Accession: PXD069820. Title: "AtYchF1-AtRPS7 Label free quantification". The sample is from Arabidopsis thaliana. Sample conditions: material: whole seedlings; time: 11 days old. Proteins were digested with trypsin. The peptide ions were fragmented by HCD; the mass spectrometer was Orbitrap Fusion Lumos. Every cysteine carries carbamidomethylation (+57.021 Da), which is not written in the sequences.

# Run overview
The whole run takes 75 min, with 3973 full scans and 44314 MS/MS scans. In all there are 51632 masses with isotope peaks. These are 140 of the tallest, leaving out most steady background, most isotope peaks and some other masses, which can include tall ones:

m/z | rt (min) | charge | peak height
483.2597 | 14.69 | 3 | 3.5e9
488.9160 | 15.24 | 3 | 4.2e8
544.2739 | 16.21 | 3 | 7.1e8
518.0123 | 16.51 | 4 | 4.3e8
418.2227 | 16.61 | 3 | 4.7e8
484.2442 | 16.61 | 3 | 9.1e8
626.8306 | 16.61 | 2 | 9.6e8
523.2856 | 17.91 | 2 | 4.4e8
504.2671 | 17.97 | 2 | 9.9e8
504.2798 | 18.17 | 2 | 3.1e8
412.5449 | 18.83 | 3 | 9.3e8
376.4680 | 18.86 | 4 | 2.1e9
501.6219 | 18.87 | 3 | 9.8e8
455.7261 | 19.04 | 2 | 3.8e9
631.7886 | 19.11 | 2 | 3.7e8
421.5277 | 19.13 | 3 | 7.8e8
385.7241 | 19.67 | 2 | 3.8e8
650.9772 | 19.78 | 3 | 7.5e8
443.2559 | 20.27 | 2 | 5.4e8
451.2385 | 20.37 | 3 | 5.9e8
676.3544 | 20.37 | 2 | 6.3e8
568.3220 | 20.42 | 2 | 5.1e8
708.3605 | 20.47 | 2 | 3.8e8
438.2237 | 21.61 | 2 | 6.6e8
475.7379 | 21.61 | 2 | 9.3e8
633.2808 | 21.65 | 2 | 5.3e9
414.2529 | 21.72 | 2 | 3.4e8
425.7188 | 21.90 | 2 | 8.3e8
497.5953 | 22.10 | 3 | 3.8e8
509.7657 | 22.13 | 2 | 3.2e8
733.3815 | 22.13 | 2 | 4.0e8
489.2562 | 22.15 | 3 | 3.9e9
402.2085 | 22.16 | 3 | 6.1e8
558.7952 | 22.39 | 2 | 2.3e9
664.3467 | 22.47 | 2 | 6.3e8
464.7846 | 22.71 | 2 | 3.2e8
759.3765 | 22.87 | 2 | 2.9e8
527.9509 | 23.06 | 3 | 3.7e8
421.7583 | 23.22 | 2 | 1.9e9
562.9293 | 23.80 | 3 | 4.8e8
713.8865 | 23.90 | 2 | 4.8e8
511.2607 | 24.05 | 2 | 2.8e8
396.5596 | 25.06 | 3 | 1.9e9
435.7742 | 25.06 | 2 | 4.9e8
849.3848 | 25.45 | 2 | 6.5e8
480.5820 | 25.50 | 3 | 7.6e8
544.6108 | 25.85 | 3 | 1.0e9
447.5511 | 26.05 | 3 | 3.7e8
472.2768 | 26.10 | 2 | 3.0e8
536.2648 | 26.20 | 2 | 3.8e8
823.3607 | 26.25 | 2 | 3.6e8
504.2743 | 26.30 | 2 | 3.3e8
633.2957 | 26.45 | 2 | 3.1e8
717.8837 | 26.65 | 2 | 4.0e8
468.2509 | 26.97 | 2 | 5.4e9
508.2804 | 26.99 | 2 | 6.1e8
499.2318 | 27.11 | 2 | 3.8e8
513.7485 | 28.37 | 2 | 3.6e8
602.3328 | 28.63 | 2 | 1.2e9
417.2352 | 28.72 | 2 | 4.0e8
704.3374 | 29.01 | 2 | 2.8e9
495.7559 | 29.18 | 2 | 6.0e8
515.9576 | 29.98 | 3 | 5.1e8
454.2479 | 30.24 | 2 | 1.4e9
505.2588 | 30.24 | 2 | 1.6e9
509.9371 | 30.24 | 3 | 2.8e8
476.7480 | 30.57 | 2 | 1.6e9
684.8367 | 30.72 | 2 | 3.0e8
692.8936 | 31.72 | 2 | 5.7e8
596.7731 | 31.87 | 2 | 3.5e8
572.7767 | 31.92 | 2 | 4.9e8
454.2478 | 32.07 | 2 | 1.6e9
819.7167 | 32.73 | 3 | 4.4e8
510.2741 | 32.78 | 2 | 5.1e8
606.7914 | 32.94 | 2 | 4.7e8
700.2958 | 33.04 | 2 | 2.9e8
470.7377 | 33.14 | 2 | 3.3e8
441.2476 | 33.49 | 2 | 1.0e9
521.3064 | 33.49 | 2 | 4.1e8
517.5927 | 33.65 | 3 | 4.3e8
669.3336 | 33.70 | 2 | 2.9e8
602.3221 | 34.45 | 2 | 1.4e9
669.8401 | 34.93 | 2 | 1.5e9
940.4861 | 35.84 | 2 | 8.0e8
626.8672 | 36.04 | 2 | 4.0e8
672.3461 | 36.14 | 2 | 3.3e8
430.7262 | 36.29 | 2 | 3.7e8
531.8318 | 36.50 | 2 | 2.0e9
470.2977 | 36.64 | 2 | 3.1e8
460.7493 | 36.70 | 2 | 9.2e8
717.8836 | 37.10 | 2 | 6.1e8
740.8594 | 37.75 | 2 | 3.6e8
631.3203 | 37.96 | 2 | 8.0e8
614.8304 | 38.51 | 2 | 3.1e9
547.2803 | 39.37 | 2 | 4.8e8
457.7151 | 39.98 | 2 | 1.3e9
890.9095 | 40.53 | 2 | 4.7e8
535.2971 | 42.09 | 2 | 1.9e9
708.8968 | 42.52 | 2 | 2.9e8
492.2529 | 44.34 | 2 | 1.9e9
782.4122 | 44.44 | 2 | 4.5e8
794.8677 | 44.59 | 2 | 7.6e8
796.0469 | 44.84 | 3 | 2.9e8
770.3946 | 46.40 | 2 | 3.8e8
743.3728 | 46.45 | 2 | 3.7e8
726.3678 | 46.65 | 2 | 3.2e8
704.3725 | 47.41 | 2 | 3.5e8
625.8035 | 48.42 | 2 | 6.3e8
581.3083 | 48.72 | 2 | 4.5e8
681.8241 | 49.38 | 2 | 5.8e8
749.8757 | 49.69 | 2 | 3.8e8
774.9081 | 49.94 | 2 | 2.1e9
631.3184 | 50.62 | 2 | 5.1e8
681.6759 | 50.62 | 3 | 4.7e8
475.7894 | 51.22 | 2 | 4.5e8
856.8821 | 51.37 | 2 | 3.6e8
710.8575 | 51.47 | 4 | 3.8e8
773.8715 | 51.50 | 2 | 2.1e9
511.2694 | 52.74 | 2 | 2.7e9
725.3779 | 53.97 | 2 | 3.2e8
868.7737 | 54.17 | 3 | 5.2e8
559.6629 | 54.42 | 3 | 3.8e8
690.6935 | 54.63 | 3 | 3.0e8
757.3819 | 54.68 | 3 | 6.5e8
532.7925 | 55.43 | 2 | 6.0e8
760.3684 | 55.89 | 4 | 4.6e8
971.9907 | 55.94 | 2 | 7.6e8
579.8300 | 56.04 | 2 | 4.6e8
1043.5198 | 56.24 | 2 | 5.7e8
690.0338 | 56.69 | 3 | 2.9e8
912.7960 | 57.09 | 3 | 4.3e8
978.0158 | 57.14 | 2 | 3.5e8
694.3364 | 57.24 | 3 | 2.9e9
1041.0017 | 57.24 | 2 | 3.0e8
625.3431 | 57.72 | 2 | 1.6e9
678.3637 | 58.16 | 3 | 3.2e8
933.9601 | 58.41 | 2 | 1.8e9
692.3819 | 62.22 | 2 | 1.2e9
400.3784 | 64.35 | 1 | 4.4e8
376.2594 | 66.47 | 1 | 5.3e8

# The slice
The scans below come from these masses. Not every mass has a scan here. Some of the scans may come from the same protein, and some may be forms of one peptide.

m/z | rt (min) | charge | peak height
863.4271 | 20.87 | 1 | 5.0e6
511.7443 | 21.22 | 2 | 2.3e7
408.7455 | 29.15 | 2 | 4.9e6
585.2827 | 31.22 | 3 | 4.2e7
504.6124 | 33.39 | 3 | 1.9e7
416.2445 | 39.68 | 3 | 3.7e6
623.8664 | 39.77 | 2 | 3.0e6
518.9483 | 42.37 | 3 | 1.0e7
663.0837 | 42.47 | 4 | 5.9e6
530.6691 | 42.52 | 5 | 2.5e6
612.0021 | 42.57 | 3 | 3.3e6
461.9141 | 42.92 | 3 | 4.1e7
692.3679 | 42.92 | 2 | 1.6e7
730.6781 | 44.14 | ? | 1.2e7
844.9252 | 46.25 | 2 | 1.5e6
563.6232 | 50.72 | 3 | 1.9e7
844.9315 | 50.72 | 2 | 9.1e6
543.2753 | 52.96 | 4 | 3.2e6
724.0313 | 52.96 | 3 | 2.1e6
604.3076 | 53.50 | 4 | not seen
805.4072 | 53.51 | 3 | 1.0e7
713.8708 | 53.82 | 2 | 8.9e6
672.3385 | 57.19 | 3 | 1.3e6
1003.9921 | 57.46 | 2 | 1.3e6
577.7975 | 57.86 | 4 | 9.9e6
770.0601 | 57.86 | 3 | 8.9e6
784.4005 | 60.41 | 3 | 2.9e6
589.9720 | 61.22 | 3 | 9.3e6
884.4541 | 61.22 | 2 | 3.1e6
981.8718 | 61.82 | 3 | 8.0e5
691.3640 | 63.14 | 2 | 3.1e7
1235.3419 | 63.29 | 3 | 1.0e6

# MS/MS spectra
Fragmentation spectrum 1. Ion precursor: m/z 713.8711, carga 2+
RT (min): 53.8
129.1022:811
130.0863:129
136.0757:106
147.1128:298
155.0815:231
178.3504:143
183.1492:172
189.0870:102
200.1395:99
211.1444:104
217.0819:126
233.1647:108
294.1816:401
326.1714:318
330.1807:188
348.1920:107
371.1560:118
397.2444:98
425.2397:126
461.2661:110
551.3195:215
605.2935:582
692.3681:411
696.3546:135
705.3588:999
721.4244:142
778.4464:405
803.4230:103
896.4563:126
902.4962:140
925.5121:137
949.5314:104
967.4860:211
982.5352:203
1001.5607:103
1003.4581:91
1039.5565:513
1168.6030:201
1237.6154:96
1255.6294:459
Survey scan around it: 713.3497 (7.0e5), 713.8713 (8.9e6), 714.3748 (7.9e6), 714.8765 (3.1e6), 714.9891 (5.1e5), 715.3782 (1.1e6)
Peak labels: [(147.11, "y(1)"), (294.18, "y(2)"), (551.32, "y(5)"), (721.42, "y(7)"), (778.45, "y(8)"), (925.51, "y(9)"), (982.54, "y(10)"), (1039.56, "y(11)"), (1168.60, "y(12)"), (1255.63, "y(13)"), (129.10, "y(1)-H2O"), (130.09, "y(1)-NH3"), (1237.62, "y(13)-H2O"), (371.16, "b(3)-NH3"), (705.36, "precursor-NH3 2+"), (189.09, "internal-SE-CO"), (217.08, "internal-SE"), (330.18, "internal-SLF-H2O"), (348.19, "internal-SLF")]
Likeliest peptide: [Carbamyl]-KSEGGFGGLGSLFK
ID confidence: moderate, 65%
Other candidates: K[Carbamyl]SEGGFGGLGSLFK [very weak, 25%]
The fragments leave the site open.
From: Thylakoid soluble phosphoprotein (F13I12.120, Q9SD66)

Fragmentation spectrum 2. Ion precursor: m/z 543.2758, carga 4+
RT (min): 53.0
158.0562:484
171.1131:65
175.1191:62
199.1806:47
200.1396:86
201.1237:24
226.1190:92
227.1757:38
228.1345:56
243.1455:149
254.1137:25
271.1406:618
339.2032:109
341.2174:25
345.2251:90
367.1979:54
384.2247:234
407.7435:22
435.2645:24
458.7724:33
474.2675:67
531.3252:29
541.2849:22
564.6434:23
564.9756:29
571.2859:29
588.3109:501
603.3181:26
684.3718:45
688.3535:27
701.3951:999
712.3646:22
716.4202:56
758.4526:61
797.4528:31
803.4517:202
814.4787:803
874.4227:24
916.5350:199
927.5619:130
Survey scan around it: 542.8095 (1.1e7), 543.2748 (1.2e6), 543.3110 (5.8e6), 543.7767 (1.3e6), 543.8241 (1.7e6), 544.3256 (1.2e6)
Peak labels: [(175.12, "y(1)"), (531.33, "y(4)"), (758.45, "y(6)"), (564.64, "y(14) 3+"), (200.14, "y(3)-NH3 2+"), (564.98, "y(14) 3+ isotope")]
Likeliest peptide: ESFDFRPGMMTINLDLKR
ID confidence: weak, 60%
From: S-adenosylmethionine synthase 1 (SAM1, P23686), if the peptide is right

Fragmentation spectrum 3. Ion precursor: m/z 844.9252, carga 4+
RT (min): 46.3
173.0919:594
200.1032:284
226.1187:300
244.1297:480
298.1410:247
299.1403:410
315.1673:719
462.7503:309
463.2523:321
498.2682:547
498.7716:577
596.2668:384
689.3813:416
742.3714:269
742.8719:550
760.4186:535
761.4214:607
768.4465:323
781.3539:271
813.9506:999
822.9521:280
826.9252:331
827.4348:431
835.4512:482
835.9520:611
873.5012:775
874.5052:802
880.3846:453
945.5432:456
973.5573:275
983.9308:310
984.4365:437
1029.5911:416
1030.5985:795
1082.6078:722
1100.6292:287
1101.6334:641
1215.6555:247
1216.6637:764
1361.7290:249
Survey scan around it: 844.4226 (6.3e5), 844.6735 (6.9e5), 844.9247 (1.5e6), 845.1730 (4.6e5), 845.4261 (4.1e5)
Peak labels: [(315.17, "y(3)"), (1082.61, "y(9)"), (173.09, "b(2)"), (244.13, "b(3)"), (596.27, "b(11) 2+"), (983.93, "b(17) 2+"), (200.10, "y(2)-H2O"), (298.14, "y(3)-NH3"), (226.12, "b(3)-H2O"), (984.44, "b(17) 2+ isotope")]
Likeliest peptide: TAAYGHFGRDDPDFTWEVVKPLKWDKPQA isolated at M+2
ID confidence: weak, 60%
From: S-adenosylmethionine synthase 1 (SAM1, P23686) (or a close relative), if the peptide is right

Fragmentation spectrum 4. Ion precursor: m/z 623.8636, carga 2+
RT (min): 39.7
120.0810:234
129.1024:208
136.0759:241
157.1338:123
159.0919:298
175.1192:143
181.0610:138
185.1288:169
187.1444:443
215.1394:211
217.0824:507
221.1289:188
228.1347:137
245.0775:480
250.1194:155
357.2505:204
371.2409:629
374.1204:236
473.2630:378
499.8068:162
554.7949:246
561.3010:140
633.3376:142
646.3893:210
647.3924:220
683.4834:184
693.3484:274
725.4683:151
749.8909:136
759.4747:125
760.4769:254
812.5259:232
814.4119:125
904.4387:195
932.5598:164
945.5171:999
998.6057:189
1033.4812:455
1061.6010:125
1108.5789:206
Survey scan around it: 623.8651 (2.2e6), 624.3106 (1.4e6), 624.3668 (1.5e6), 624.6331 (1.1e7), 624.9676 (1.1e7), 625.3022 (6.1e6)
Peak labels: [(357.25, "y(3)"), (683.48, "y(6)"), (812.53, "y(7)"), (998.61, "y(8)"), (499.81, "y(8) 2+"), (129.10, "y(1)-H2O"), (221.13, "a(2)"), (120.08, "imm. F"), (159.09, "imm. W")]
Likeliest peptide: FTWEVVKPLK
ID confidence: moderate, 75%
From: S-adenosylmethionine synthase 1 (SAM1, P23686) (or a close relative), if the peptide is right

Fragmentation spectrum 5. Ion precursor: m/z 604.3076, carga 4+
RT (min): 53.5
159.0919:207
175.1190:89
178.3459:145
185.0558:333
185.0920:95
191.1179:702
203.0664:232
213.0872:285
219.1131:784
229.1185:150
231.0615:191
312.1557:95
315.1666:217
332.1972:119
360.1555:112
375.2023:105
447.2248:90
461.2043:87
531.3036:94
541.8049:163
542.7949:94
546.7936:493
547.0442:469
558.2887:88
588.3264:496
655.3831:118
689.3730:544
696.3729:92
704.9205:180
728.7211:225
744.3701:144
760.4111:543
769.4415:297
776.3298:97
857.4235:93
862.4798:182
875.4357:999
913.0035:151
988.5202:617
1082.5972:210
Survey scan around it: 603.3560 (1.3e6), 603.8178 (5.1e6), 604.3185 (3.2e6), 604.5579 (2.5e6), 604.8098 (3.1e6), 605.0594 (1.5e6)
Peak labels: [(315.17, "y(3)"), (558.29, "y(5)"), (744.37, "y(6)"), (1082.60, "y(9)"), (541.80, "y(9) 2+"), (655.38, "y(11) 2+"), (704.92, "y(12) 2+"), (769.44, "y(13) 2+"), (862.48, "y(14) 2+"), (913.00, "y(15) 2+"), (696.37, "y(17) 3+"), (728.72, "y(18) 3+"), (546.79, "y(18) 4+"), (231.06, "b(2)"), (203.07, "a(2)"), (360.16, "internal-PDF"), (461.20, "internal-PDFT"), (776.33, "internal-PDFTWE"), (159.09, "imm. W"), (547.04, "y(18) 4+ isotope")]
Likeliest peptide: DDPDFTWEVVKPLKWDKPQA
ID confidence: very strong, 99%
From: S-adenosylmethionine synthase 1 (SAM1, P23686) (or a close relative)
Probably co-isolated: AFLDATGGLWR/2 at m/z 603.82, with y(1) 175.12, b(2) 219.11, b(3) 332.20, b(4) 447.22, y(4) 531.30, y(5) 588.33, y(6) 689.37, y(7) 760.41, y(8) 875.44, y(9) 988.52

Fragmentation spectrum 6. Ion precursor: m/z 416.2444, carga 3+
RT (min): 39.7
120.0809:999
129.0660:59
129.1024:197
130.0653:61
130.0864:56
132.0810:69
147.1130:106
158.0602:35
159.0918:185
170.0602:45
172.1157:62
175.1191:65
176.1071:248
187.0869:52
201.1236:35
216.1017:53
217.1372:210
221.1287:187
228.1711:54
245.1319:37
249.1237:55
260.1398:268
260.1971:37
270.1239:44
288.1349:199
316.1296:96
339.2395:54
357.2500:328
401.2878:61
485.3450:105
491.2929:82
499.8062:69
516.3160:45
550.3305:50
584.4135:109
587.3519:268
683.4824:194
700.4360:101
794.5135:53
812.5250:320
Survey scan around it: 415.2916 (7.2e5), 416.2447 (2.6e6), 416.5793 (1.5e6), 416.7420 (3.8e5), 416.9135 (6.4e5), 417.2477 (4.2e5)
Peak labels: [(147.11, "y(1)"), (260.20, "y(2)"), (357.25, "y(3)"), (485.35, "y(4)"), (584.41, "y(5)"), (683.48, "y(6)"), (812.53, "y(7)"), (499.81, "y(8) 2+"), (550.33, "y(9) 2+"), (249.12, "b(2)"), (129.10, "y(1)-H2O"), (130.09, "y(1)-NH3"), (339.24, "y(3)-H2O"), (794.51, "y(7)-H2O"), (491.29, "y(8)-NH3 2+"), (221.13, "a(2)"), (228.17, "internal-VK"), (260.14, "internal-TW-CO"), (270.12, "internal-TW-H2O"), (288.13, "internal-TW"), (316.13, "internal-WE"), (120.08, "imm. F"), (159.09, "imm. W")]
Likeliest peptide: FTWEVVKPLK
ID confidence: very strong, 99%
From: S-adenosylmethionine synthase 1 (SAM1, P23686) (or a close relative)

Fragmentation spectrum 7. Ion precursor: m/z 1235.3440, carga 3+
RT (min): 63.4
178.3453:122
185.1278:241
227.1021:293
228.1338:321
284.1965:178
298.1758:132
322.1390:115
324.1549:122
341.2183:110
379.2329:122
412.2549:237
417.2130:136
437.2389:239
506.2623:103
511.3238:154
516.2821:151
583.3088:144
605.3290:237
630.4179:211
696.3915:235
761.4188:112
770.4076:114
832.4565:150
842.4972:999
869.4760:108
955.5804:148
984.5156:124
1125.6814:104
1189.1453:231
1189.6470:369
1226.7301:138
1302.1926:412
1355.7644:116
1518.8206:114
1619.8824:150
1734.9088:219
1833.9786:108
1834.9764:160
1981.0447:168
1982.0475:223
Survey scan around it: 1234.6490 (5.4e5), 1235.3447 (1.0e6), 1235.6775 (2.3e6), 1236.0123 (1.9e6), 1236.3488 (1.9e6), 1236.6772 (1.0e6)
Peak labels: [(630.42, "y(5)"), (842.50, "y(7)"), (955.58, "y(8)"), (1125.68, "y(10)"), (1226.73, "y(11)"), (1355.76, "y(12)"), (1619.88, "y(14)"), (1734.91, "y(15)"), (1833.98, "y(16)"), (1981.04, "y(17)"), (1189.15, "y(21) 2+"), (1302.19, "y(23) 2+"), (185.13, "b(2)"), (284.20, "b(3)"), (412.25, "b(4)"), (511.32, "b(5)"), (761.42, "b(7)"), (832.46, "b(8)"), (227.10, "internal-PE"), (228.13, "internal-VQ"), (298.18, "internal-PLS"), (322.14, "internal-SYA"), (324.15, "internal-PEP"), (341.22, "internal-LVQ"), (437.24, "internal-PEPL"), (583.31, "internal-PDKEI"), (696.39, "internal-PDKEIL"), (1189.65, "y(21) 2+ isotope"), (1834.98, "y(16) isotope"), (1982.05, "y(17) isotope")]
Likeliest peptide: ALVQVSYAIGVPEPLSVFVDTYETGLIPDKEILK
ID confidence: very strong, 99%
From: S-adenosylmethionine synthase 1 (SAM1, P23686)

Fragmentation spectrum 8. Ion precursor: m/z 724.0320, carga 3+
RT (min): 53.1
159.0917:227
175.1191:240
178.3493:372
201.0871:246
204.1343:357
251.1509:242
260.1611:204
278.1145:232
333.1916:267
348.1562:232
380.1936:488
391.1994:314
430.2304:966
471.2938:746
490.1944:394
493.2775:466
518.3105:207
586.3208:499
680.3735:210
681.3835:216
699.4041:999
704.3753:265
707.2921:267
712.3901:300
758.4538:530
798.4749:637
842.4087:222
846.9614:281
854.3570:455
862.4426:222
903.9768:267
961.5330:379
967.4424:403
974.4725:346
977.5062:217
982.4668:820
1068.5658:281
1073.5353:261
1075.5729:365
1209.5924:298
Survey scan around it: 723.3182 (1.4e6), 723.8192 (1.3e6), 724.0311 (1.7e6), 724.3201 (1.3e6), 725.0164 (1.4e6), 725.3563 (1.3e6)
Peak labels: [(175.12, "y(1)"), (758.45, "y(6)"), (903.98, "y(15) 2+"), (977.51, "y(16) 2+")]
Likeliest peptide: ESFDFRPGMMTINLDLKR
ID confidence: weak, 60%
From: S-adenosylmethionine synthase 1 (SAM1, P23686), if the peptide is right
Probably co-isolated: IHELPGGYDINYVIDGPIGK/3 at m/z 724.05, with y(2) 204.13, b(2) 251.15, b(3) 380.19, y(5) 471.29, b(4) 493.28, y(6) 586.32, y(7) 699.40, b(7) 704.38, y(8) 798.47, y(9) 961.53, b(9) 982.47, y(10) 1075.57, b(11) 1209.59

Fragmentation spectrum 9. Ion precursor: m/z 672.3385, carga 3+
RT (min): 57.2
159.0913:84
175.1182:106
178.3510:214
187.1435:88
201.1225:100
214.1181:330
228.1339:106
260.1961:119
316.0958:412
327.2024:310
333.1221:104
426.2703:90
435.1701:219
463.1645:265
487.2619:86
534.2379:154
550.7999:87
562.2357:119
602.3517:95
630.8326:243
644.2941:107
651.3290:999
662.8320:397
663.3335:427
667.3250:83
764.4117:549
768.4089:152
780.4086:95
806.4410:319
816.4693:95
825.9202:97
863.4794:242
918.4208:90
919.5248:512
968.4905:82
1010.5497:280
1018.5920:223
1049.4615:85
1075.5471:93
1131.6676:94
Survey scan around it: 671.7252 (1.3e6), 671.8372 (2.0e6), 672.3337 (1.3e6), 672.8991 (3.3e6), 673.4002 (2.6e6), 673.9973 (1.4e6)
Peak labels: [(260.20, "y(2)"), (602.35, "y(5)"), (816.47, "y(7)"), (768.41, "y(13) 2+"), (825.92, "y(14) 2+"), (534.24, "b(9) 2+"), (918.42, "b(8)-H2O"), (1049.46, "b(9)-H2O")]
Likeliest peptide: ESFDFRPGMMTINLDLK isolated at M+1
ID confidence: moderate, 75%
From: S-adenosylmethionine synthase 1 (SAM1, P23686), if the peptide is right

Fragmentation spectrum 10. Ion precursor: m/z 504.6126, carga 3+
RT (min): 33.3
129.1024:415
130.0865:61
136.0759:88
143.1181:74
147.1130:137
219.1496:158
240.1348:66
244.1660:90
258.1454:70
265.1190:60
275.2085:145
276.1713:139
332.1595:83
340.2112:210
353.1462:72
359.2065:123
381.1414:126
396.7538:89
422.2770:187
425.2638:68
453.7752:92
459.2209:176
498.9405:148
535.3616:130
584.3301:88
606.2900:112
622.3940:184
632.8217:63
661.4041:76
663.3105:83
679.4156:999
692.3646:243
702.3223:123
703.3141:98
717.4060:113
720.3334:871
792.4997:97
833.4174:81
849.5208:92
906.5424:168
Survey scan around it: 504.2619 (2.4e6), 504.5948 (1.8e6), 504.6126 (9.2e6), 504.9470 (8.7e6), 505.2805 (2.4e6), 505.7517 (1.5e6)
Peak labels: [(147.11, "y(1)"), (275.21, "y(2)"), (422.28, "y(3)"), (535.36, "y(4)"), (622.39, "y(5)"), (679.42, "y(6)"), (340.21, "y(6) 2+"), (792.50, "y(7)"), (396.75, "y(7) 2+"), (849.52, "y(8)"), (425.26, "y(8) 2+"), (906.54, "y(9)"), (453.78, "y(9) 2+"), (584.33, "y(12) 2+"), (692.36, "y(14) 2+"), (459.22, "b(5)"), (606.29, "b(6)"), (663.31, "b(7)"), (332.16, "b(7) 2+"), (720.33, "b(8)"), (833.42, "b(9)"), (129.10, "y(1)-H2O"), (130.09, "y(1)-NH3"), (661.40, "y(6)-H2O"), (702.32, "b(8)-H2O"), (498.94, "precursor-NH3 3+"), (240.13, "internal-LGS-H2O"), (258.15, "internal-LGS"), (276.17, "internal-FK")]
Likeliest peptide: KSEGGFGGLGSLFKK
ID confidence: very strong, 98%
From: Thylakoid soluble phosphoprotein (F13I12.120, Q9SD66)

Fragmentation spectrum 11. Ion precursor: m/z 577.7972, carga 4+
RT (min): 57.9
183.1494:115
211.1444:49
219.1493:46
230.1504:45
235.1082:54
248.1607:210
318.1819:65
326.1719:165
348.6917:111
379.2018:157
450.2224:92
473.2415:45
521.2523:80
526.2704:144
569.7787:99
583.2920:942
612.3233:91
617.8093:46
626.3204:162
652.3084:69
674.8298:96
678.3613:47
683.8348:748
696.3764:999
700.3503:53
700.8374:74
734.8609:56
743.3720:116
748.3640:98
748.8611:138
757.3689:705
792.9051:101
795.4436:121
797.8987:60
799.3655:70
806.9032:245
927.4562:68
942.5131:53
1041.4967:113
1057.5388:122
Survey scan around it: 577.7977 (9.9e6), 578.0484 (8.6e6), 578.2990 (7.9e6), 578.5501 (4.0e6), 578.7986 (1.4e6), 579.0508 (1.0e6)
Peak labels: [(248.16, "y(2)"), (379.20, "y(3)"), (526.27, "y(4)"), (583.29, "y(5)"), (696.38, "y(6)"), (348.69, "y(6) 2+"), (795.44, "y(7)"), (942.51, "y(8)"), (1057.54, "y(9)"), (799.37, "b(9)"), (927.46, "b(10)"), (1041.50, "b(11)"), (521.25, "b(11) 2+"), (569.78, "b(12) 2+"), (626.32, "b(13) 2+"), (683.83, "b(14) 2+"), (757.37, "b(15) 2+"), (806.90, "b(16) 2+"), (230.15, "y(2)-H2O"), (678.36, "y(6)-H2O"), (652.31, "b(8)-H2O"), (617.81, "b(13)-NH3 2+"), (674.83, "b(14)-H2O 2+"), (748.36, "b(15)-H2O 2+"), (748.86, "b(15)-NH3 2+"), (797.90, "b(16)-H2O 2+"), (183.15, "internal-PI-CO"), (211.14, "internal-PI"), (318.18, "internal-LGF"), (326.17, "internal-PID"), (473.24, "internal-PIDF")]
Likeliest peptide: GGSGGPKEEKNPIDFVLGFMTK
ID confidence: very strong, 99%
From: Thylakoid soluble phosphoprotein (F13I12.120, Q9SD66)

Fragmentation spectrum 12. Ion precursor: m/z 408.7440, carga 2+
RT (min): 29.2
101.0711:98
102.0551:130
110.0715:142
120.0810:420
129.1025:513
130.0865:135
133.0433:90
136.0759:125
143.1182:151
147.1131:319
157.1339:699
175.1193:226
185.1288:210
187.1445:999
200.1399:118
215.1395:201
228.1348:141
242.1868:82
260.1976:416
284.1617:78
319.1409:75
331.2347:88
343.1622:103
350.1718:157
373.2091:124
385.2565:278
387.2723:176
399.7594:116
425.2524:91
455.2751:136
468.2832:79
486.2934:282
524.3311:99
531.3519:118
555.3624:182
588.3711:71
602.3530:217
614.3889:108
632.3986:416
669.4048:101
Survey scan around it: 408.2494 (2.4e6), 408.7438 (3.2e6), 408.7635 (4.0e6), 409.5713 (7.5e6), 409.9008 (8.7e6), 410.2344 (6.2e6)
Peak labels: [(147.11, "y(1)"), (260.20, "y(2)"), (602.35, "y(5)"), (215.14, "b(2)"), (129.10, "y(1)-H2O"), (130.09, "y(1)-NH3"), (242.19, "y(2)-H2O"), (187.14, "a(2)"), (343.16, "internal-NLD")]
Likeliest peptide: TINLDLK
ID confidence: strong, 95%
From: S-adenosylmethionine synthase 1 (SAM1, P23686) (or a close relative)

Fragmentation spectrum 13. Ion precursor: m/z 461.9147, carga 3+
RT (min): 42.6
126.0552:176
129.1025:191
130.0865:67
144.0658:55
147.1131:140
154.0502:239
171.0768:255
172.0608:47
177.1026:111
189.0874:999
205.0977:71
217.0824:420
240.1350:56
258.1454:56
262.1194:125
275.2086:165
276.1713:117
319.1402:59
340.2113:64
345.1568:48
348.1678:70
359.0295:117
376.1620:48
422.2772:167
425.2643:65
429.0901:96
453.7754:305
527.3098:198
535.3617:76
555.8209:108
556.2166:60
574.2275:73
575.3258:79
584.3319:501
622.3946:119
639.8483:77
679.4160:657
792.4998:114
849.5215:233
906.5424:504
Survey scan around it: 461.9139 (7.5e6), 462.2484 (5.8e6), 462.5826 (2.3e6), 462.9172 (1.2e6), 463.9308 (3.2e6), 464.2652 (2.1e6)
Compared with scan 10, this peptide measures about 128.09 Da lighter. Shared peaks include that scan's y(6), y(6) 2+, y(7), y(8), y(8) 2+, y(9), y(9) 2+ and y(12) 2+.
Peak labels: [(147.11, "y(1)"), (275.21, "y(2)"), (422.28, "y(3)"), (535.36, "y(4)"), (622.39, "y(5)"), (679.42, "y(6)"), (340.21, "y(6) 2+"), (792.50, "y(7)"), (849.52, "y(8)"), (425.26, "y(8) 2+"), (906.54, "y(9)"), (453.78, "y(9) 2+"), (527.31, "y(10) 2+"), (555.82, "y(11) 2+"), (584.33, "y(12) 2+"), (217.08, "b(2)"), (129.10, "y(1)-H2O"), (130.09, "y(1)-NH3"), (575.33, "y(12)-H2O 2+"), (639.85, "y(13)-H2O 2+"), (574.23, "b(7)-H2O"), (189.09, "a(2)"), (177.10, "internal-GF-CO"), (205.10, "internal-GF"), (240.14, "internal-LGS-H2O"), (258.15, "internal-LGS"), (262.12, "internal-GGF"), (276.17, "internal-FK"), (319.14, "internal-GGFG")]
Likeliest peptide: SEGGFGGLGSLFKK
ID confidence: very strong, 99%
From: Thylakoid soluble phosphoprotein (F13I12.120, Q9SD66)

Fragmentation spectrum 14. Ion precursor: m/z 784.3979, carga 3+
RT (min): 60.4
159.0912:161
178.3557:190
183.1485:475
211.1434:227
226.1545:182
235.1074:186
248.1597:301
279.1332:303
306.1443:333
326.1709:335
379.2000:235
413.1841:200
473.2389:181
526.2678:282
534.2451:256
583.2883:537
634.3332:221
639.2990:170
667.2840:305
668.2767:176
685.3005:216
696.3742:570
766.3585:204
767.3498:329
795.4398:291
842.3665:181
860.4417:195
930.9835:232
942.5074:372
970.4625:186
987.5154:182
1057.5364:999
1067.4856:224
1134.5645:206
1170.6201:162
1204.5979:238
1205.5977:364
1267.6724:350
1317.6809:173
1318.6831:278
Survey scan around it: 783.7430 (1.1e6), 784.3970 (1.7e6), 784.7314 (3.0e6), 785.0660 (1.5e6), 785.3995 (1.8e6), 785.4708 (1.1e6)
Peak labels: [(248.16, "y(2)"), (379.20, "y(3)"), (526.27, "y(4)"), (583.29, "y(5)"), (696.37, "y(6)"), (795.44, "y(7)"), (942.51, "y(8)"), (1057.54, "y(9)"), (1170.62, "y(10)"), (1267.67, "y(11)"), (634.33, "y(11) 2+"), (970.46, "b(10)"), (534.25, "b(11)-NH3 2+"), (183.15, "internal-PI-CO"), (211.14, "internal-PI"), (226.15, "internal-PK"), (326.17, "internal-PID"), (473.24, "internal-PIDF")]
Likeliest peptide: GGSGGPKEEK[Carbamyl]NPIDFVLGFMTK
ID confidence: weak, 50%
Other candidates: [Carbamyl]-GGSGGPKEEKNPIDFVLGFMTK [very weak, 20%]; GGSGGPK[Carbamyl]EEKNPIDFVLGFMTK [very weak, 15%]
The fragments leave the site open.
From: Thylakoid soluble phosphoprotein (F13I12.120, Q9SD66)

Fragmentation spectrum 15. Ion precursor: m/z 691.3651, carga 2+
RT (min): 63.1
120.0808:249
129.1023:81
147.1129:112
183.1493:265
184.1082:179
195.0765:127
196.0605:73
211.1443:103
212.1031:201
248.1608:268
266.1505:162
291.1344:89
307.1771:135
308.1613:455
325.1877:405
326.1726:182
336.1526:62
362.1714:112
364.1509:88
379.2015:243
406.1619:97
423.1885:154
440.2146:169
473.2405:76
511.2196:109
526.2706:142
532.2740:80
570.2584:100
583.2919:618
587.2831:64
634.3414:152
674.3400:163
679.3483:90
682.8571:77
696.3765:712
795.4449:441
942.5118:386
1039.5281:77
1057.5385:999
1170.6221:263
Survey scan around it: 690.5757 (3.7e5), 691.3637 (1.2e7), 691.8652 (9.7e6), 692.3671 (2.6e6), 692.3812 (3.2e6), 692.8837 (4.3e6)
Relative to scan 11, this peptide measures about 926.44 Da lighter. Recurring here: that scan's y(2), y(3), y(4), y(5), y(6), y(7), y(8) and y(9).
Peak labels: [(147.11, "y(1)"), (248.16, "y(2)"), (379.20, "y(3)"), (526.27, "y(4)"), (583.29, "y(5)"), (696.38, "y(6)"), (795.44, "y(7)"), (942.51, "y(8)"), (1057.54, "y(9)"), (1170.62, "y(10)"), (634.34, "y(11) 2+"), (212.10, "b(2)"), (325.19, "b(3)"), (440.21, "b(4)"), (587.28, "b(5)"), (129.10, "y(1)-H2O"), (362.17, "y(3)-NH3"), (679.35, "y(6)-NH3"), (1039.53, "y(9)-H2O"), (195.08, "b(2)-NH3"), (307.18, "b(3)-H2O"), (308.16, "b(3)-NH3"), (423.19, "b(4)-NH3"), (570.26, "b(5)-NH3"), (184.11, "a(2)"), (682.86, "precursor-NH3 2+"), (183.15, "internal-PI-CO"), (211.14, "internal-PI"), (326.17, "internal-PID"), (473.24, "internal-PIDF"), (120.08, "imm. F")]
Likeliest peptide: NPIDFVLGFMTK
ID confidence: very strong, 99%
From: Thylakoid soluble phosphoprotein (F13I12.120, Q9SD66)

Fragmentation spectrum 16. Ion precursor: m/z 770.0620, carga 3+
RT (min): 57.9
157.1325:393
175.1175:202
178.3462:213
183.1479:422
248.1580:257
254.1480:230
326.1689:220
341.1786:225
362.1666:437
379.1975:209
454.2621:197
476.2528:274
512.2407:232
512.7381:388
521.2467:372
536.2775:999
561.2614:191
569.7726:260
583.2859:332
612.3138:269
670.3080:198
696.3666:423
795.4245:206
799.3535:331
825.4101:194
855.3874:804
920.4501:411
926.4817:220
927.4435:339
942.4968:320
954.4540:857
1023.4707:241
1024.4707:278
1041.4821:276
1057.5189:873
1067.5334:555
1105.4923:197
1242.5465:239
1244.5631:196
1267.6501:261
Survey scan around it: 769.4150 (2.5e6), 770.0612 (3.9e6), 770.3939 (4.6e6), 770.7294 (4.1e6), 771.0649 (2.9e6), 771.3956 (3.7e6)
The same neutral mass as scan 11, in a different charge state and at about the same time. Shared peaks include that scan's b(11) 2+, b(12) 2+, y(2), y(3), y(5), y(6), y(8) and y(9).
Peak labels: [(248.16, "y(2)"), (379.20, "y(3)"), (583.29, "y(5)"), (696.37, "y(6)"), (942.50, "y(8)"), (1057.52, "y(9)"), (670.31, "b(8)"), (799.35, "b(9)"), (927.44, "b(10)"), (1041.48, "b(11)"), (521.25, "b(11) 2+"), (569.77, "b(12) 2+"), (362.17, "y(3)-NH3"), (1023.47, "b(11)-H2O"), (512.24, "b(11)-H2O 2+"), (512.74, "b(11)-NH3 2+"), (561.26, "b(12)-NH3 2+"), (326.17, "internal-PID"), (1024.47, "b(11)-H2O isotope")]
Likeliest peptide: GGSGGPKEEKNPIDFVLGFMTK
ID confidence: very strong, 99%
From: Thylakoid soluble phosphoprotein (F13I12.120, Q9SD66)

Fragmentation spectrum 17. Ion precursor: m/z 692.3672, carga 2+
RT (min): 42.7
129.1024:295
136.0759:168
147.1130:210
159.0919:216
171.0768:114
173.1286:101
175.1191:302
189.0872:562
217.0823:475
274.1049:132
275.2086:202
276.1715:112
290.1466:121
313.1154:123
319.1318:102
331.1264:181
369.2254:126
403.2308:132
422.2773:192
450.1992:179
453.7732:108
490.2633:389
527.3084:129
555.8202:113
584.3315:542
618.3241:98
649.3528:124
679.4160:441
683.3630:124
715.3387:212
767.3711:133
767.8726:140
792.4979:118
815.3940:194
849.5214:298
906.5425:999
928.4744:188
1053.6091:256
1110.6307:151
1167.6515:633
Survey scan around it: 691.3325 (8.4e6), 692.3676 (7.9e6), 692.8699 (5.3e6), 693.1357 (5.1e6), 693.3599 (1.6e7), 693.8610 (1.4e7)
Same neutral mass as scan 13, at another charge and at about the same time. The peaks in common include that scan's y(6), y(7), y(8), y(9), y(9) 2+, y(10) 2+, y(11) 2+ and y(12) 2+.
Peak labels: [(147.11, "y(1)"), (275.21, "y(2)"), (422.28, "y(3)"), (679.42, "y(6)"), (792.50, "y(7)"), (849.52, "y(8)"), (906.54, "y(9)"), (453.77, "y(9) 2+"), (1053.61, "y(10)"), (527.31, "y(10) 2+"), (1110.63, "y(11)"), (555.82, "y(11) 2+"), (1167.65, "y(12)"), (584.33, "y(12) 2+"), (217.08, "b(2)"), (274.10, "b(3)"), (331.13, "b(4)"), (129.10, "y(1)-H2O"), (313.12, "b(4)-H2O"), (189.09, "a(2)"), (683.36, "precursor-H2O 2+"), (276.17, "internal-FK")]
Likeliest peptide: SEGGFGGLGSLFKK
ID confidence: very strong, 99%
From: Thylakoid soluble phosphoprotein (F13I12.120, Q9SD66)

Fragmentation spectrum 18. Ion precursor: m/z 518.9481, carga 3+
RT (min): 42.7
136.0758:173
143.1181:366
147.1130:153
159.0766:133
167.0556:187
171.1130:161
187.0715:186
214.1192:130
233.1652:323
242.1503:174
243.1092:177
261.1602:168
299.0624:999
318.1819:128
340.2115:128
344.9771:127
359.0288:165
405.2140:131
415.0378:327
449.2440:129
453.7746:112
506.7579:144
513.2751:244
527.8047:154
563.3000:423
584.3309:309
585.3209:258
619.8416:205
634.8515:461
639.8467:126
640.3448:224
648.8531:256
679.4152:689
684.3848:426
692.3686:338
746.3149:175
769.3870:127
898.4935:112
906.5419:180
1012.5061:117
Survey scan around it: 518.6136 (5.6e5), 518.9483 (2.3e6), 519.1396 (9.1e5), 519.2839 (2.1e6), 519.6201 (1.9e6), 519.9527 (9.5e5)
Peak labels: [(147.11, "y(1)"), (679.42, "y(6)"), (340.21, "y(6) 2+"), (906.54, "y(9)"), (453.77, "y(9) 2+"), (584.33, "y(12) 2+"), (648.85, "y(13) 2+"), (692.37, "y(14) 2+"), (639.85, "y(13)-H2O 2+"), (640.34, "y(13)-NH3 2+"), (746.31, "b(8)-NH3"), (513.28, "precursor-NH3 3+"), (405.21, "internal-GSLF")]
Likeliest peptide: [Carbamyl]-KSEGGFGGLGSLFKK
ID confidence: very weak, 20%
Other candidates: K[Carbamyl]SEGGFGGLGSLFKK [very weak, 15%]
The fragments leave the site open.
From: Thylakoid soluble phosphoprotein (F13I12.120, Q9SD66), if the peptide is right

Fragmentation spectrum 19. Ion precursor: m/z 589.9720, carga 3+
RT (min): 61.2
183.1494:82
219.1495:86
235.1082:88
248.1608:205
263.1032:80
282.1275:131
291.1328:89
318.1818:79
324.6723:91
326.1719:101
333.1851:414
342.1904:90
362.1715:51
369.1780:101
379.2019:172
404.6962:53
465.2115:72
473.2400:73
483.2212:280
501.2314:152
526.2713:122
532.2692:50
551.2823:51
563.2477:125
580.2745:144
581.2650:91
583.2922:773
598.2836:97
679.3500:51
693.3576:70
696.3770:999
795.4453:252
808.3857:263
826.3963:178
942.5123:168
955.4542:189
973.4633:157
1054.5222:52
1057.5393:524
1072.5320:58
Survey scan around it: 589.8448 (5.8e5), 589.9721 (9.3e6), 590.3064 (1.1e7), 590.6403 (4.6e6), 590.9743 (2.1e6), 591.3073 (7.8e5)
Against scan 15, this peptide measures about 386.18 Da heavier. Recurring here: that scan's y(2), y(3), y(4), y(5), y(6), y(7), y(8) and y(9). Shifted by that mass: that scan's b(2) to 598.28 (b(5) here), b(4) to 826.40 (b(7) here), b(5) to 973.46 (b(8) here).
Peak labels: [(248.16, "y(2)"), (379.20, "y(3)"), (526.27, "y(4)"), (583.29, "y(5)"), (696.38, "y(6)"), (795.45, "y(7)"), (942.51, "y(8)"), (1057.54, "y(9)"), (501.23, "b(4)"), (598.28, "b(5)"), (826.40, "b(7)"), (973.46, "b(8)"), (1072.53, "b(9)"), (362.17, "y(3)-NH3"), (679.35, "y(6)-NH3"), (369.18, "b(3)-H2O"), (483.22, "b(4)-H2O"), (580.27, "b(5)-H2O"), (291.13, "b(5)-NH3 2+"), (693.36, "b(6)-H2O"), (808.39, "b(7)-H2O"), (404.70, "b(7)-H2O 2+"), (955.45, "b(8)-H2O"), (1054.52, "b(9)-H2O"), (473.24, "a(4)"), (235.11, "internal-DF-CO"), (263.10, "internal-DF"), (318.18, "internal-LGF"), (326.17, "internal-PID")]
Likeliest peptide: EEKNPIDFVLGFMTK
ID confidence: very strong, 99%
From: Thylakoid soluble phosphoprotein (F13I12.120, Q9SD66)

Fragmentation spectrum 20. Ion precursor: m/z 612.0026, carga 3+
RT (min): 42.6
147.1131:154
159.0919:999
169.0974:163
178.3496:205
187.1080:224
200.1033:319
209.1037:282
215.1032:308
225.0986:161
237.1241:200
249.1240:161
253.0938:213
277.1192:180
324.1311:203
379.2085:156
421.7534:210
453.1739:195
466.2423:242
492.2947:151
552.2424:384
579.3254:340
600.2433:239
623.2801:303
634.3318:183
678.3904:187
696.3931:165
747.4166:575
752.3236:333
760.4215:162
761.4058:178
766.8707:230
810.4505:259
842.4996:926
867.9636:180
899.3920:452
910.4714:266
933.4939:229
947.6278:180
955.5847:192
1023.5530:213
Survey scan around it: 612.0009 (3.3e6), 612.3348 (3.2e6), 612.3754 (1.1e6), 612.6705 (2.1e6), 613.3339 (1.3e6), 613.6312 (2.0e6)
Peak labels: [(147.11, "y(1)"), (842.50, "y(7)"), (421.75, "y(7) 2+"), (955.58, "y(8)"), (678.39, "y(12) 2+"), (810.45, "y(14) 2+"), (867.96, "y(15) 2+"), (215.10, "b(2)"), (187.11, "a(2)"), (696.39, "internal-PDKEIL")]
Likeliest peptide: VDTYETGLIPDKEILK
ID confidence: strong, 85%
From: S-adenosylmethionine synthase 1 (SAM1, P23686)

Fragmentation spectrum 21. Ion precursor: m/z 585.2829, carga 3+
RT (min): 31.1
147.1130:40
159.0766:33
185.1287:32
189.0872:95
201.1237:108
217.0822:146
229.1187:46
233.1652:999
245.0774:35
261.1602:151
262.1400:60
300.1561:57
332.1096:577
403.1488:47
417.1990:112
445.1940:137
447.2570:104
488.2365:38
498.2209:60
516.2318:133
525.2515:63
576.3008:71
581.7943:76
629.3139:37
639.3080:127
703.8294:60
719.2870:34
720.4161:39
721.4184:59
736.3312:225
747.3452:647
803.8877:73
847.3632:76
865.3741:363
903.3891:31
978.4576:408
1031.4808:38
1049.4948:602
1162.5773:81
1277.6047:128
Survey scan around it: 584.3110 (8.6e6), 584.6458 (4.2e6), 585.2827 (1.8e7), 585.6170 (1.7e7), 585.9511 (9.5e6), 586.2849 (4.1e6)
Peak labels: -
Likeliest peptide: no confident match

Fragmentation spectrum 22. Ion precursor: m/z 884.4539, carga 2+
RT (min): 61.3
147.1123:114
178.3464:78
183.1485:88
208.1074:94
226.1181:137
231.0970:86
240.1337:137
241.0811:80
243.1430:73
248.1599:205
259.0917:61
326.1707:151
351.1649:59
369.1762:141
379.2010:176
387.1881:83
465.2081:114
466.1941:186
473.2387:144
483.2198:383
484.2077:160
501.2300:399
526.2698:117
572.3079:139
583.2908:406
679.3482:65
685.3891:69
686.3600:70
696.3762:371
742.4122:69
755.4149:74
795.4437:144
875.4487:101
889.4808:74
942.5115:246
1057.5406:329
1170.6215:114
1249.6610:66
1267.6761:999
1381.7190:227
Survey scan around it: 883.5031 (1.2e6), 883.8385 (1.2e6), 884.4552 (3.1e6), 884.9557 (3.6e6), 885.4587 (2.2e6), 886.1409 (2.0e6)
Same neutral mass as scan 19, in a different charge state and at about the same time. Shared peaks include scan 19's y(2), y(3), y(4), y(5), y(6), y(7), y(8) and y(9).
Peak labels: [(147.11, "y(1)"), (248.16, "y(2)"), (379.20, "y(3)"), (526.27, "y(4)"), (583.29, "y(5)"), (696.38, "y(6)"), (795.44, "y(7)"), (942.51, "y(8)"), (1057.54, "y(9)"), (1170.62, "y(10)"), (1267.68, "y(11)"), (1381.72, "y(12)"), (755.41, "y(13) 2+"), (259.09, "b(2)"), (387.19, "b(3)"), (501.23, "b(4)"), (679.35, "y(6)-NH3"), (1249.66, "y(11)-H2O"), (241.08, "b(2)-H2O"), (369.18, "b(3)-H2O"), (483.22, "b(4)-H2O"), (484.21, "b(4)-NH3"), (231.10, "a(2)"), (473.24, "a(4)"), (875.45, "precursor-H2O 2+"), (243.14, "internal-KN"), (326.17, "internal-PID"), (572.31, "internal-PIDFV"), (685.39, "internal-PIDFVL")]
Likeliest peptide: EEKNPIDFVLGFMTK
ID confidence: very strong, 99%
From: Thylakoid soluble phosphoprotein (F13I12.120, Q9SD66)

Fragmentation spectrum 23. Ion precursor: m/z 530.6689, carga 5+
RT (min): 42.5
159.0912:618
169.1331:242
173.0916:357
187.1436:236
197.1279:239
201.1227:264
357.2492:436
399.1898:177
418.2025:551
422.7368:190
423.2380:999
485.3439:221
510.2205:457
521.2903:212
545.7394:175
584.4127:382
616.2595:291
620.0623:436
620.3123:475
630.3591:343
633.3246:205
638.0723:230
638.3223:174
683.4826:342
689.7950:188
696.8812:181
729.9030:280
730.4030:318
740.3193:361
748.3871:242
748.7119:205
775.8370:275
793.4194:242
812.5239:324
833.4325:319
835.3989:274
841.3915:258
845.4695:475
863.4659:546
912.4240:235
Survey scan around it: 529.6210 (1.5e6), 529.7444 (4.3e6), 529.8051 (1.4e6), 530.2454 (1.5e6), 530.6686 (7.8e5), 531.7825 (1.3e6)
Relative to scan 6, this peptide measures about 1402.60 Da heavier. Recurring here: that scan's y(3), y(4), y(5), y(6) and y(7).
Peak labels: [(357.25, "y(3)"), (485.34, "y(4)"), (584.41, "y(5)"), (683.48, "y(6)"), (812.52, "y(7)"), (729.90, "y(12) 2+"), (173.09, "b(2)"), (775.84, "b(14) 2+"), (159.09, "imm. W"), (730.40, "y(12) 2+ isotope")]
Likeliest peptide: TAAYGHFGRDDPDFTWEVVKPLK
ID confidence: strong, 90%
From: S-adenosylmethionine synthase 1 (SAM1, P23686) (or a close relative)

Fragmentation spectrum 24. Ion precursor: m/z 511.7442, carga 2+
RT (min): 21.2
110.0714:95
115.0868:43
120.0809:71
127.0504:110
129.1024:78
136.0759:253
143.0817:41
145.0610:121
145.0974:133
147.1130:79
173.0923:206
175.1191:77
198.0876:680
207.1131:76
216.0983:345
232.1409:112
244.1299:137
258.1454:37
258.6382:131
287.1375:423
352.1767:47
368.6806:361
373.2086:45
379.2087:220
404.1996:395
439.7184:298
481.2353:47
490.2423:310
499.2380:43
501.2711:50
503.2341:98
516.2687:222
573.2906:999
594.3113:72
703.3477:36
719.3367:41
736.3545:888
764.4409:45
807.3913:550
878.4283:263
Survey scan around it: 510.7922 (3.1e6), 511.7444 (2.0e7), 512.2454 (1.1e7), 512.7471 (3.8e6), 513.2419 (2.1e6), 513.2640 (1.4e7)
Peak labels: [(175.12, "y(1)"), (232.14, "y(2)"), (379.21, "y(3)"), (516.27, "y(4)"), (258.64, "y(4) 2+"), (573.29, "y(5)"), (736.35, "y(6)"), (368.68, "y(6) 2+"), (807.39, "y(7)"), (404.20, "y(7) 2+"), (878.43, "y(8)"), (439.72, "y(8) 2+"), (145.06, "b(1)"), (216.10, "b(2)"), (287.14, "b(3)"), (499.24, "y(4)-NH3"), (198.09, "b(2)-H2O"), (503.23, "precursor-NH3 2+"), (115.09, "internal-AA-CO"), (143.08, "internal-AA"), (110.07, "imm. H"), (120.08, "imm. F"), (136.08, "imm. Y")]
Likeliest peptide: [Carbamyl]-TAAYGHFGR
ID confidence: strong, 90%
From: S-adenosylmethionine synthase 1 (SAM1, P23686) (or a close relative)

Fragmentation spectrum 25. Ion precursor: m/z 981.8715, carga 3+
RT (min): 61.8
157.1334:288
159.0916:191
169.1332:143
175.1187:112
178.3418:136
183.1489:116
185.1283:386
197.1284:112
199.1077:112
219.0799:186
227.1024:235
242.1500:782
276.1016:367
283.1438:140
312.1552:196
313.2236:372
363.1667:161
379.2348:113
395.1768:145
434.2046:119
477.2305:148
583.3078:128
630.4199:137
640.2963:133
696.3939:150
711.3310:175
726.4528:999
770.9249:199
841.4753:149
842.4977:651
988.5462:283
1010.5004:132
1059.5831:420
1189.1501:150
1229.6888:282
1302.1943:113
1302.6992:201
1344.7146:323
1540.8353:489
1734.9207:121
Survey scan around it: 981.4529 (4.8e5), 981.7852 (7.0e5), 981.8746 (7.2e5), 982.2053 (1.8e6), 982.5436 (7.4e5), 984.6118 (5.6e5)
Relative to scan 7, this peptide measures about 760.42 Da lighter. Shared peaks include that scan's b(2), y(5), y(7), y(15), y(21) 2+ and y(23) 2+.
Peak labels: [(630.42, "y(5)"), (842.50, "y(7)"), (1734.92, "y(15)"), (1189.15, "y(21) 2+"), (1302.19, "y(23) 2+"), (185.13, "b(2)"), (242.15, "b(3)"), (157.13, "a(2)"), (583.31, "internal-PDKEI"), (696.39, "internal-PDKEIL"), (1302.70, "y(23) 2+ isotope")]
Likeliest peptide: AIGVPEPLSVFVDTYETGLIPDKEILK
ID confidence: strong, 90%
From: S-adenosylmethionine synthase 1 (SAM1, P23686)

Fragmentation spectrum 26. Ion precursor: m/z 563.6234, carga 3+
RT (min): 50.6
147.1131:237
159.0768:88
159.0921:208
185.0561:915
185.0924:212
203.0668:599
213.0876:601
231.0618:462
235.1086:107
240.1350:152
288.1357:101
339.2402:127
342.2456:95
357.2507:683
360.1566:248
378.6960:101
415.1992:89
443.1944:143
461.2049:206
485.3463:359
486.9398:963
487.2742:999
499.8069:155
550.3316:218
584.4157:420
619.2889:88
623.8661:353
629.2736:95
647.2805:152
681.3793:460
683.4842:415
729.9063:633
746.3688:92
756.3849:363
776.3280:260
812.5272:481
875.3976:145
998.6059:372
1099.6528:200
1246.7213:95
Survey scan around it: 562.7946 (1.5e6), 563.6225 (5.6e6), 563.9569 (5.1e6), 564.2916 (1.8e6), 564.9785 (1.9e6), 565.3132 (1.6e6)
Compared with scan 6, this peptide measures about 442.14 Da heavier. Shared peaks include that scan's y(1), y(3), y(4), y(5), y(6), y(7), y(8) 2+ and y(9) 2+.
Peak labels: [(147.11, "y(1)"), (357.25, "y(3)"), (485.35, "y(4)"), (584.42, "y(5)"), (683.48, "y(6)"), (342.25, "y(6) 2+"), (812.53, "y(7)"), (998.61, "y(8)"), (499.81, "y(8) 2+"), (1099.65, "y(9)"), (550.33, "y(9) 2+"), (1246.72, "y(10)"), (623.87, "y(10) 2+"), (681.38, "y(11) 2+"), (729.91, "y(12) 2+"), (486.94, "y(12) 3+"), (231.06, "b(2)"), (339.24, "y(3)-H2O"), (203.07, "a(2)"), (185.09, "internal-DP-CO"), (213.09, "internal-DP"), (288.14, "internal-TW"), (360.16, "internal-PDF"), (415.20, "internal-WEV"), (461.20, "internal-PDFT"), (647.28, "internal-PDFTW"), (776.33, "internal-PDFTWE"), (159.09, "imm. W"), (487.27, "y(12) 3+ isotope")]
Likeliest peptide: DDPDFTWEVVKPLK
ID confidence: very strong, 99%
From: S-adenosylmethionine synthase 1 (SAM1, P23686) (or a close relative)

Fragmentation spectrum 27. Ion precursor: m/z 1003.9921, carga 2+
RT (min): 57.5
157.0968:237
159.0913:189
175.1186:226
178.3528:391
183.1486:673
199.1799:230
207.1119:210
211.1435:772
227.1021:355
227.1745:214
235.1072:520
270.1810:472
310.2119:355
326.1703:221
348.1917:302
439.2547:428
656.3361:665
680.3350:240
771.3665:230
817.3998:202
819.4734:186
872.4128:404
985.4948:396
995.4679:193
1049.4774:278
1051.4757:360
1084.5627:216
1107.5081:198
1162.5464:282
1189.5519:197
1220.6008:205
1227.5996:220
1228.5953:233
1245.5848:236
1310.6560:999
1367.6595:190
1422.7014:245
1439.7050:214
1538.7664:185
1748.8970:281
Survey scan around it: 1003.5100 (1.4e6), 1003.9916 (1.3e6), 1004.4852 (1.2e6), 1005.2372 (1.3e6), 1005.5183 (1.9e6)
Peak labels: [(680.34, "y(8)"), (817.40, "y(9)"), (1245.58, "y(14)"), (157.10, "b(1)"), (270.18, "b(2)"), (995.47, "precursor-NH3 2+"), (159.09, "imm. W")]
Likeliest peptide: [Carbamyl]-IIIDTYGGWGAHGGGAFSGK
ID confidence: very weak, 35%
From: S-adenosylmethionine synthase 1 (SAM1, P23686) (or a close relative), if the peptide is right

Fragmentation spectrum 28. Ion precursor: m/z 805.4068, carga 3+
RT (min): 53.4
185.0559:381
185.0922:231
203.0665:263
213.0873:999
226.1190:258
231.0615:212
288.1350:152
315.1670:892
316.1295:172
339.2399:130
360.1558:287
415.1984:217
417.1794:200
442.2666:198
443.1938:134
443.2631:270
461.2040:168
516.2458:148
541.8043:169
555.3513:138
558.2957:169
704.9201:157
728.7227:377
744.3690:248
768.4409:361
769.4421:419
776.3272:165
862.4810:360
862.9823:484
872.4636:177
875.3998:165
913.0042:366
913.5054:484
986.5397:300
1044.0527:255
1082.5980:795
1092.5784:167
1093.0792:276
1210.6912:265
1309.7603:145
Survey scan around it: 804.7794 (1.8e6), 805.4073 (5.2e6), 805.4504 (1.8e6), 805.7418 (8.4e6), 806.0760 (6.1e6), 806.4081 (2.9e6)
Same neutral mass as scan 5, at another charge and at about the same time. The peaks in common include that scan's y(6), y(9), y(9) 2+, y(12) 2+, y(13) 2+, y(14) 2+, y(15) 2+ and y(18) 3+.
Peak labels: [(315.17, "y(3)"), (443.26, "y(4)"), (744.37, "y(6)"), (872.46, "y(7)"), (1082.60, "y(9)"), (541.80, "y(9) 2+"), (1210.69, "y(10)"), (1309.76, "y(11)"), (704.92, "y(12) 2+"), (769.44, "y(13) 2+"), (862.48, "y(14) 2+"), (913.00, "y(15) 2+"), (986.54, "y(16) 2+"), (1044.05, "y(17) 2+"), (1092.58, "y(18) 2+"), (728.72, "y(18) 3+"), (231.06, "b(2)"), (203.07, "a(2)"), (185.09, "internal-DP-CO"), (213.09, "internal-DP"), (226.12, "internal-PQ"), (288.14, "internal-TW"), (316.13, "internal-WE"), (339.24, "internal-KPL"), (360.16, "internal-PDF"), (415.20, "internal-WEV"), (417.18, "internal-TWE"), (461.20, "internal-PDFT"), (516.25, "internal-TWEV"), (768.44, "internal-PLKWDK"), (776.33, "internal-PDFTWE"), (862.98, "y(14) 2+ isotope"), (913.51, "y(15) 2+ isotope"), (1093.08, "y(18) 2+ isotope")]
Likeliest peptide: DDPDFTWEVVKPLKWDKPQA
ID confidence: very strong, 99%
From: S-adenosylmethionine synthase 1 (SAM1, P23686) (or a close relative)

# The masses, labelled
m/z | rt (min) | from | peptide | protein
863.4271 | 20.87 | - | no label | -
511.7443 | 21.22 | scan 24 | [Carbamyl]-TAAYGHFGR | SAM1 (or a close relative)
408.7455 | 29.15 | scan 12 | TINLDLK | SAM1 (or a close relative)
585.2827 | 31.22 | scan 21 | no label | -
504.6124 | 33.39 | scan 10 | KSEGGFGGLGSLFKK | F13I12.120
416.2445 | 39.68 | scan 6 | FTWEVVKPLK | SAM1 (or a close relative)
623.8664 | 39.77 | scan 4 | FTWEVVKPLK (uncertain) | SAM1 (or a close relative), if the peptide is right
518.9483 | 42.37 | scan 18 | [Carbamyl]-KSEGGFGGLGSLFKK (only a guess) | F13I12.120, if the peptide is right
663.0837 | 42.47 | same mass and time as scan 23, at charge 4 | TAAYGHFGRDDPDFTWEVVKPLK | SAM1 (or a close relative)
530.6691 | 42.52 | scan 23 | TAAYGHFGRDDPDFTWEVVKPLK | SAM1 (or a close relative)
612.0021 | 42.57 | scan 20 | VDTYETGLIPDKEILK | SAM1
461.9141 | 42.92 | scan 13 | SEGGFGGLGSLFKK | F13I12.120
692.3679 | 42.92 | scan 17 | SEGGFGGLGSLFKK | F13I12.120
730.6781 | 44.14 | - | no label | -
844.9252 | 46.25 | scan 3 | TAAYGHFGRDDPDFTWEVVKPLKWDKPQA isolated at M+2 (uncertain) | SAM1 (or a close relative), if the peptide is right
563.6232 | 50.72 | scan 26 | DDPDFTWEVVKPLK | SAM1 (or a close relative)
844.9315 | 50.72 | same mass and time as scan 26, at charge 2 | DDPDFTWEVVKPLK | SAM1 (or a close relative)
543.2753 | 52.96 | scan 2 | ESFDFRPGMMTINLDLKR (uncertain) | SAM1, if the peptide is right
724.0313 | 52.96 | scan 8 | ESFDFRPGMMTINLDLKR (uncertain) | SAM1, if the peptide is right
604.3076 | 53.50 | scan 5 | DDPDFTWEVVKPLKWDKPQA | SAM1 (or a close relative)
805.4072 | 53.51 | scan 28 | DDPDFTWEVVKPLKWDKPQA | SAM1 (or a close relative)
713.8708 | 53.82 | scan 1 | [Carbamyl]-KSEGGFGGLGSLFK (site uncertain) | F13I12.120
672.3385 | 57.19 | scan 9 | ESFDFRPGMMTINLDLK isolated at M+1 (uncertain) | SAM1, if the peptide is right
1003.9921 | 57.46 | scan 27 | [Carbamyl]-IIIDTYGGWGAHGGGAFSGK (only a guess) | SAM1 (or a close relative), if the peptide is right
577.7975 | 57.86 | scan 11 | GGSGGPKEEKNPIDFVLGFMTK | F13I12.120
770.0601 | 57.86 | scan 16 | GGSGGPKEEKNPIDFVLGFMTK | F13I12.120
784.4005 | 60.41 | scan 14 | GGSGGPKEEK[Carbamyl]NPIDFVLGFMTK (site uncertain) | F13I12.120
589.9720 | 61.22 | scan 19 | EEKNPIDFVLGFMTK | F13I12.120
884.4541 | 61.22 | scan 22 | EEKNPIDFVLGFMTK | F13I12.120
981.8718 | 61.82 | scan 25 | AIGVPEPLSVFVDTYETGLIPDKEILK | SAM1
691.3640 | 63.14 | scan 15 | NPIDFVLGFMTK | F13I12.120
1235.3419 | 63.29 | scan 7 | ALVQVSYAIGVPEPLSVFVDTYETGLIPDKEILK | SAM1

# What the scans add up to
- Scans 1, 10, 11, 13, 14, 15, 16, 17, 19 and 22: 6 peptides of Thylakoid soluble phosphoprotein (F13I12.120, Q9SD66). These scans cover residues 23-44 and 86-100 of its 100 residues. Scan 18 may belong here too.
- Scans 5, 6, 7, 12, 20, 23, 24, 25, 26 and 28: 9 peptides of S-adenosylmethionine synthase 1 (SAM1, P23686). These scans cover residues 302-335, 349-355 and 365-393 of its 393 residues. 6 of the peptides could also come from a close relative. Scans 2, 3, 4, 8, 9 and 27 may belong here too.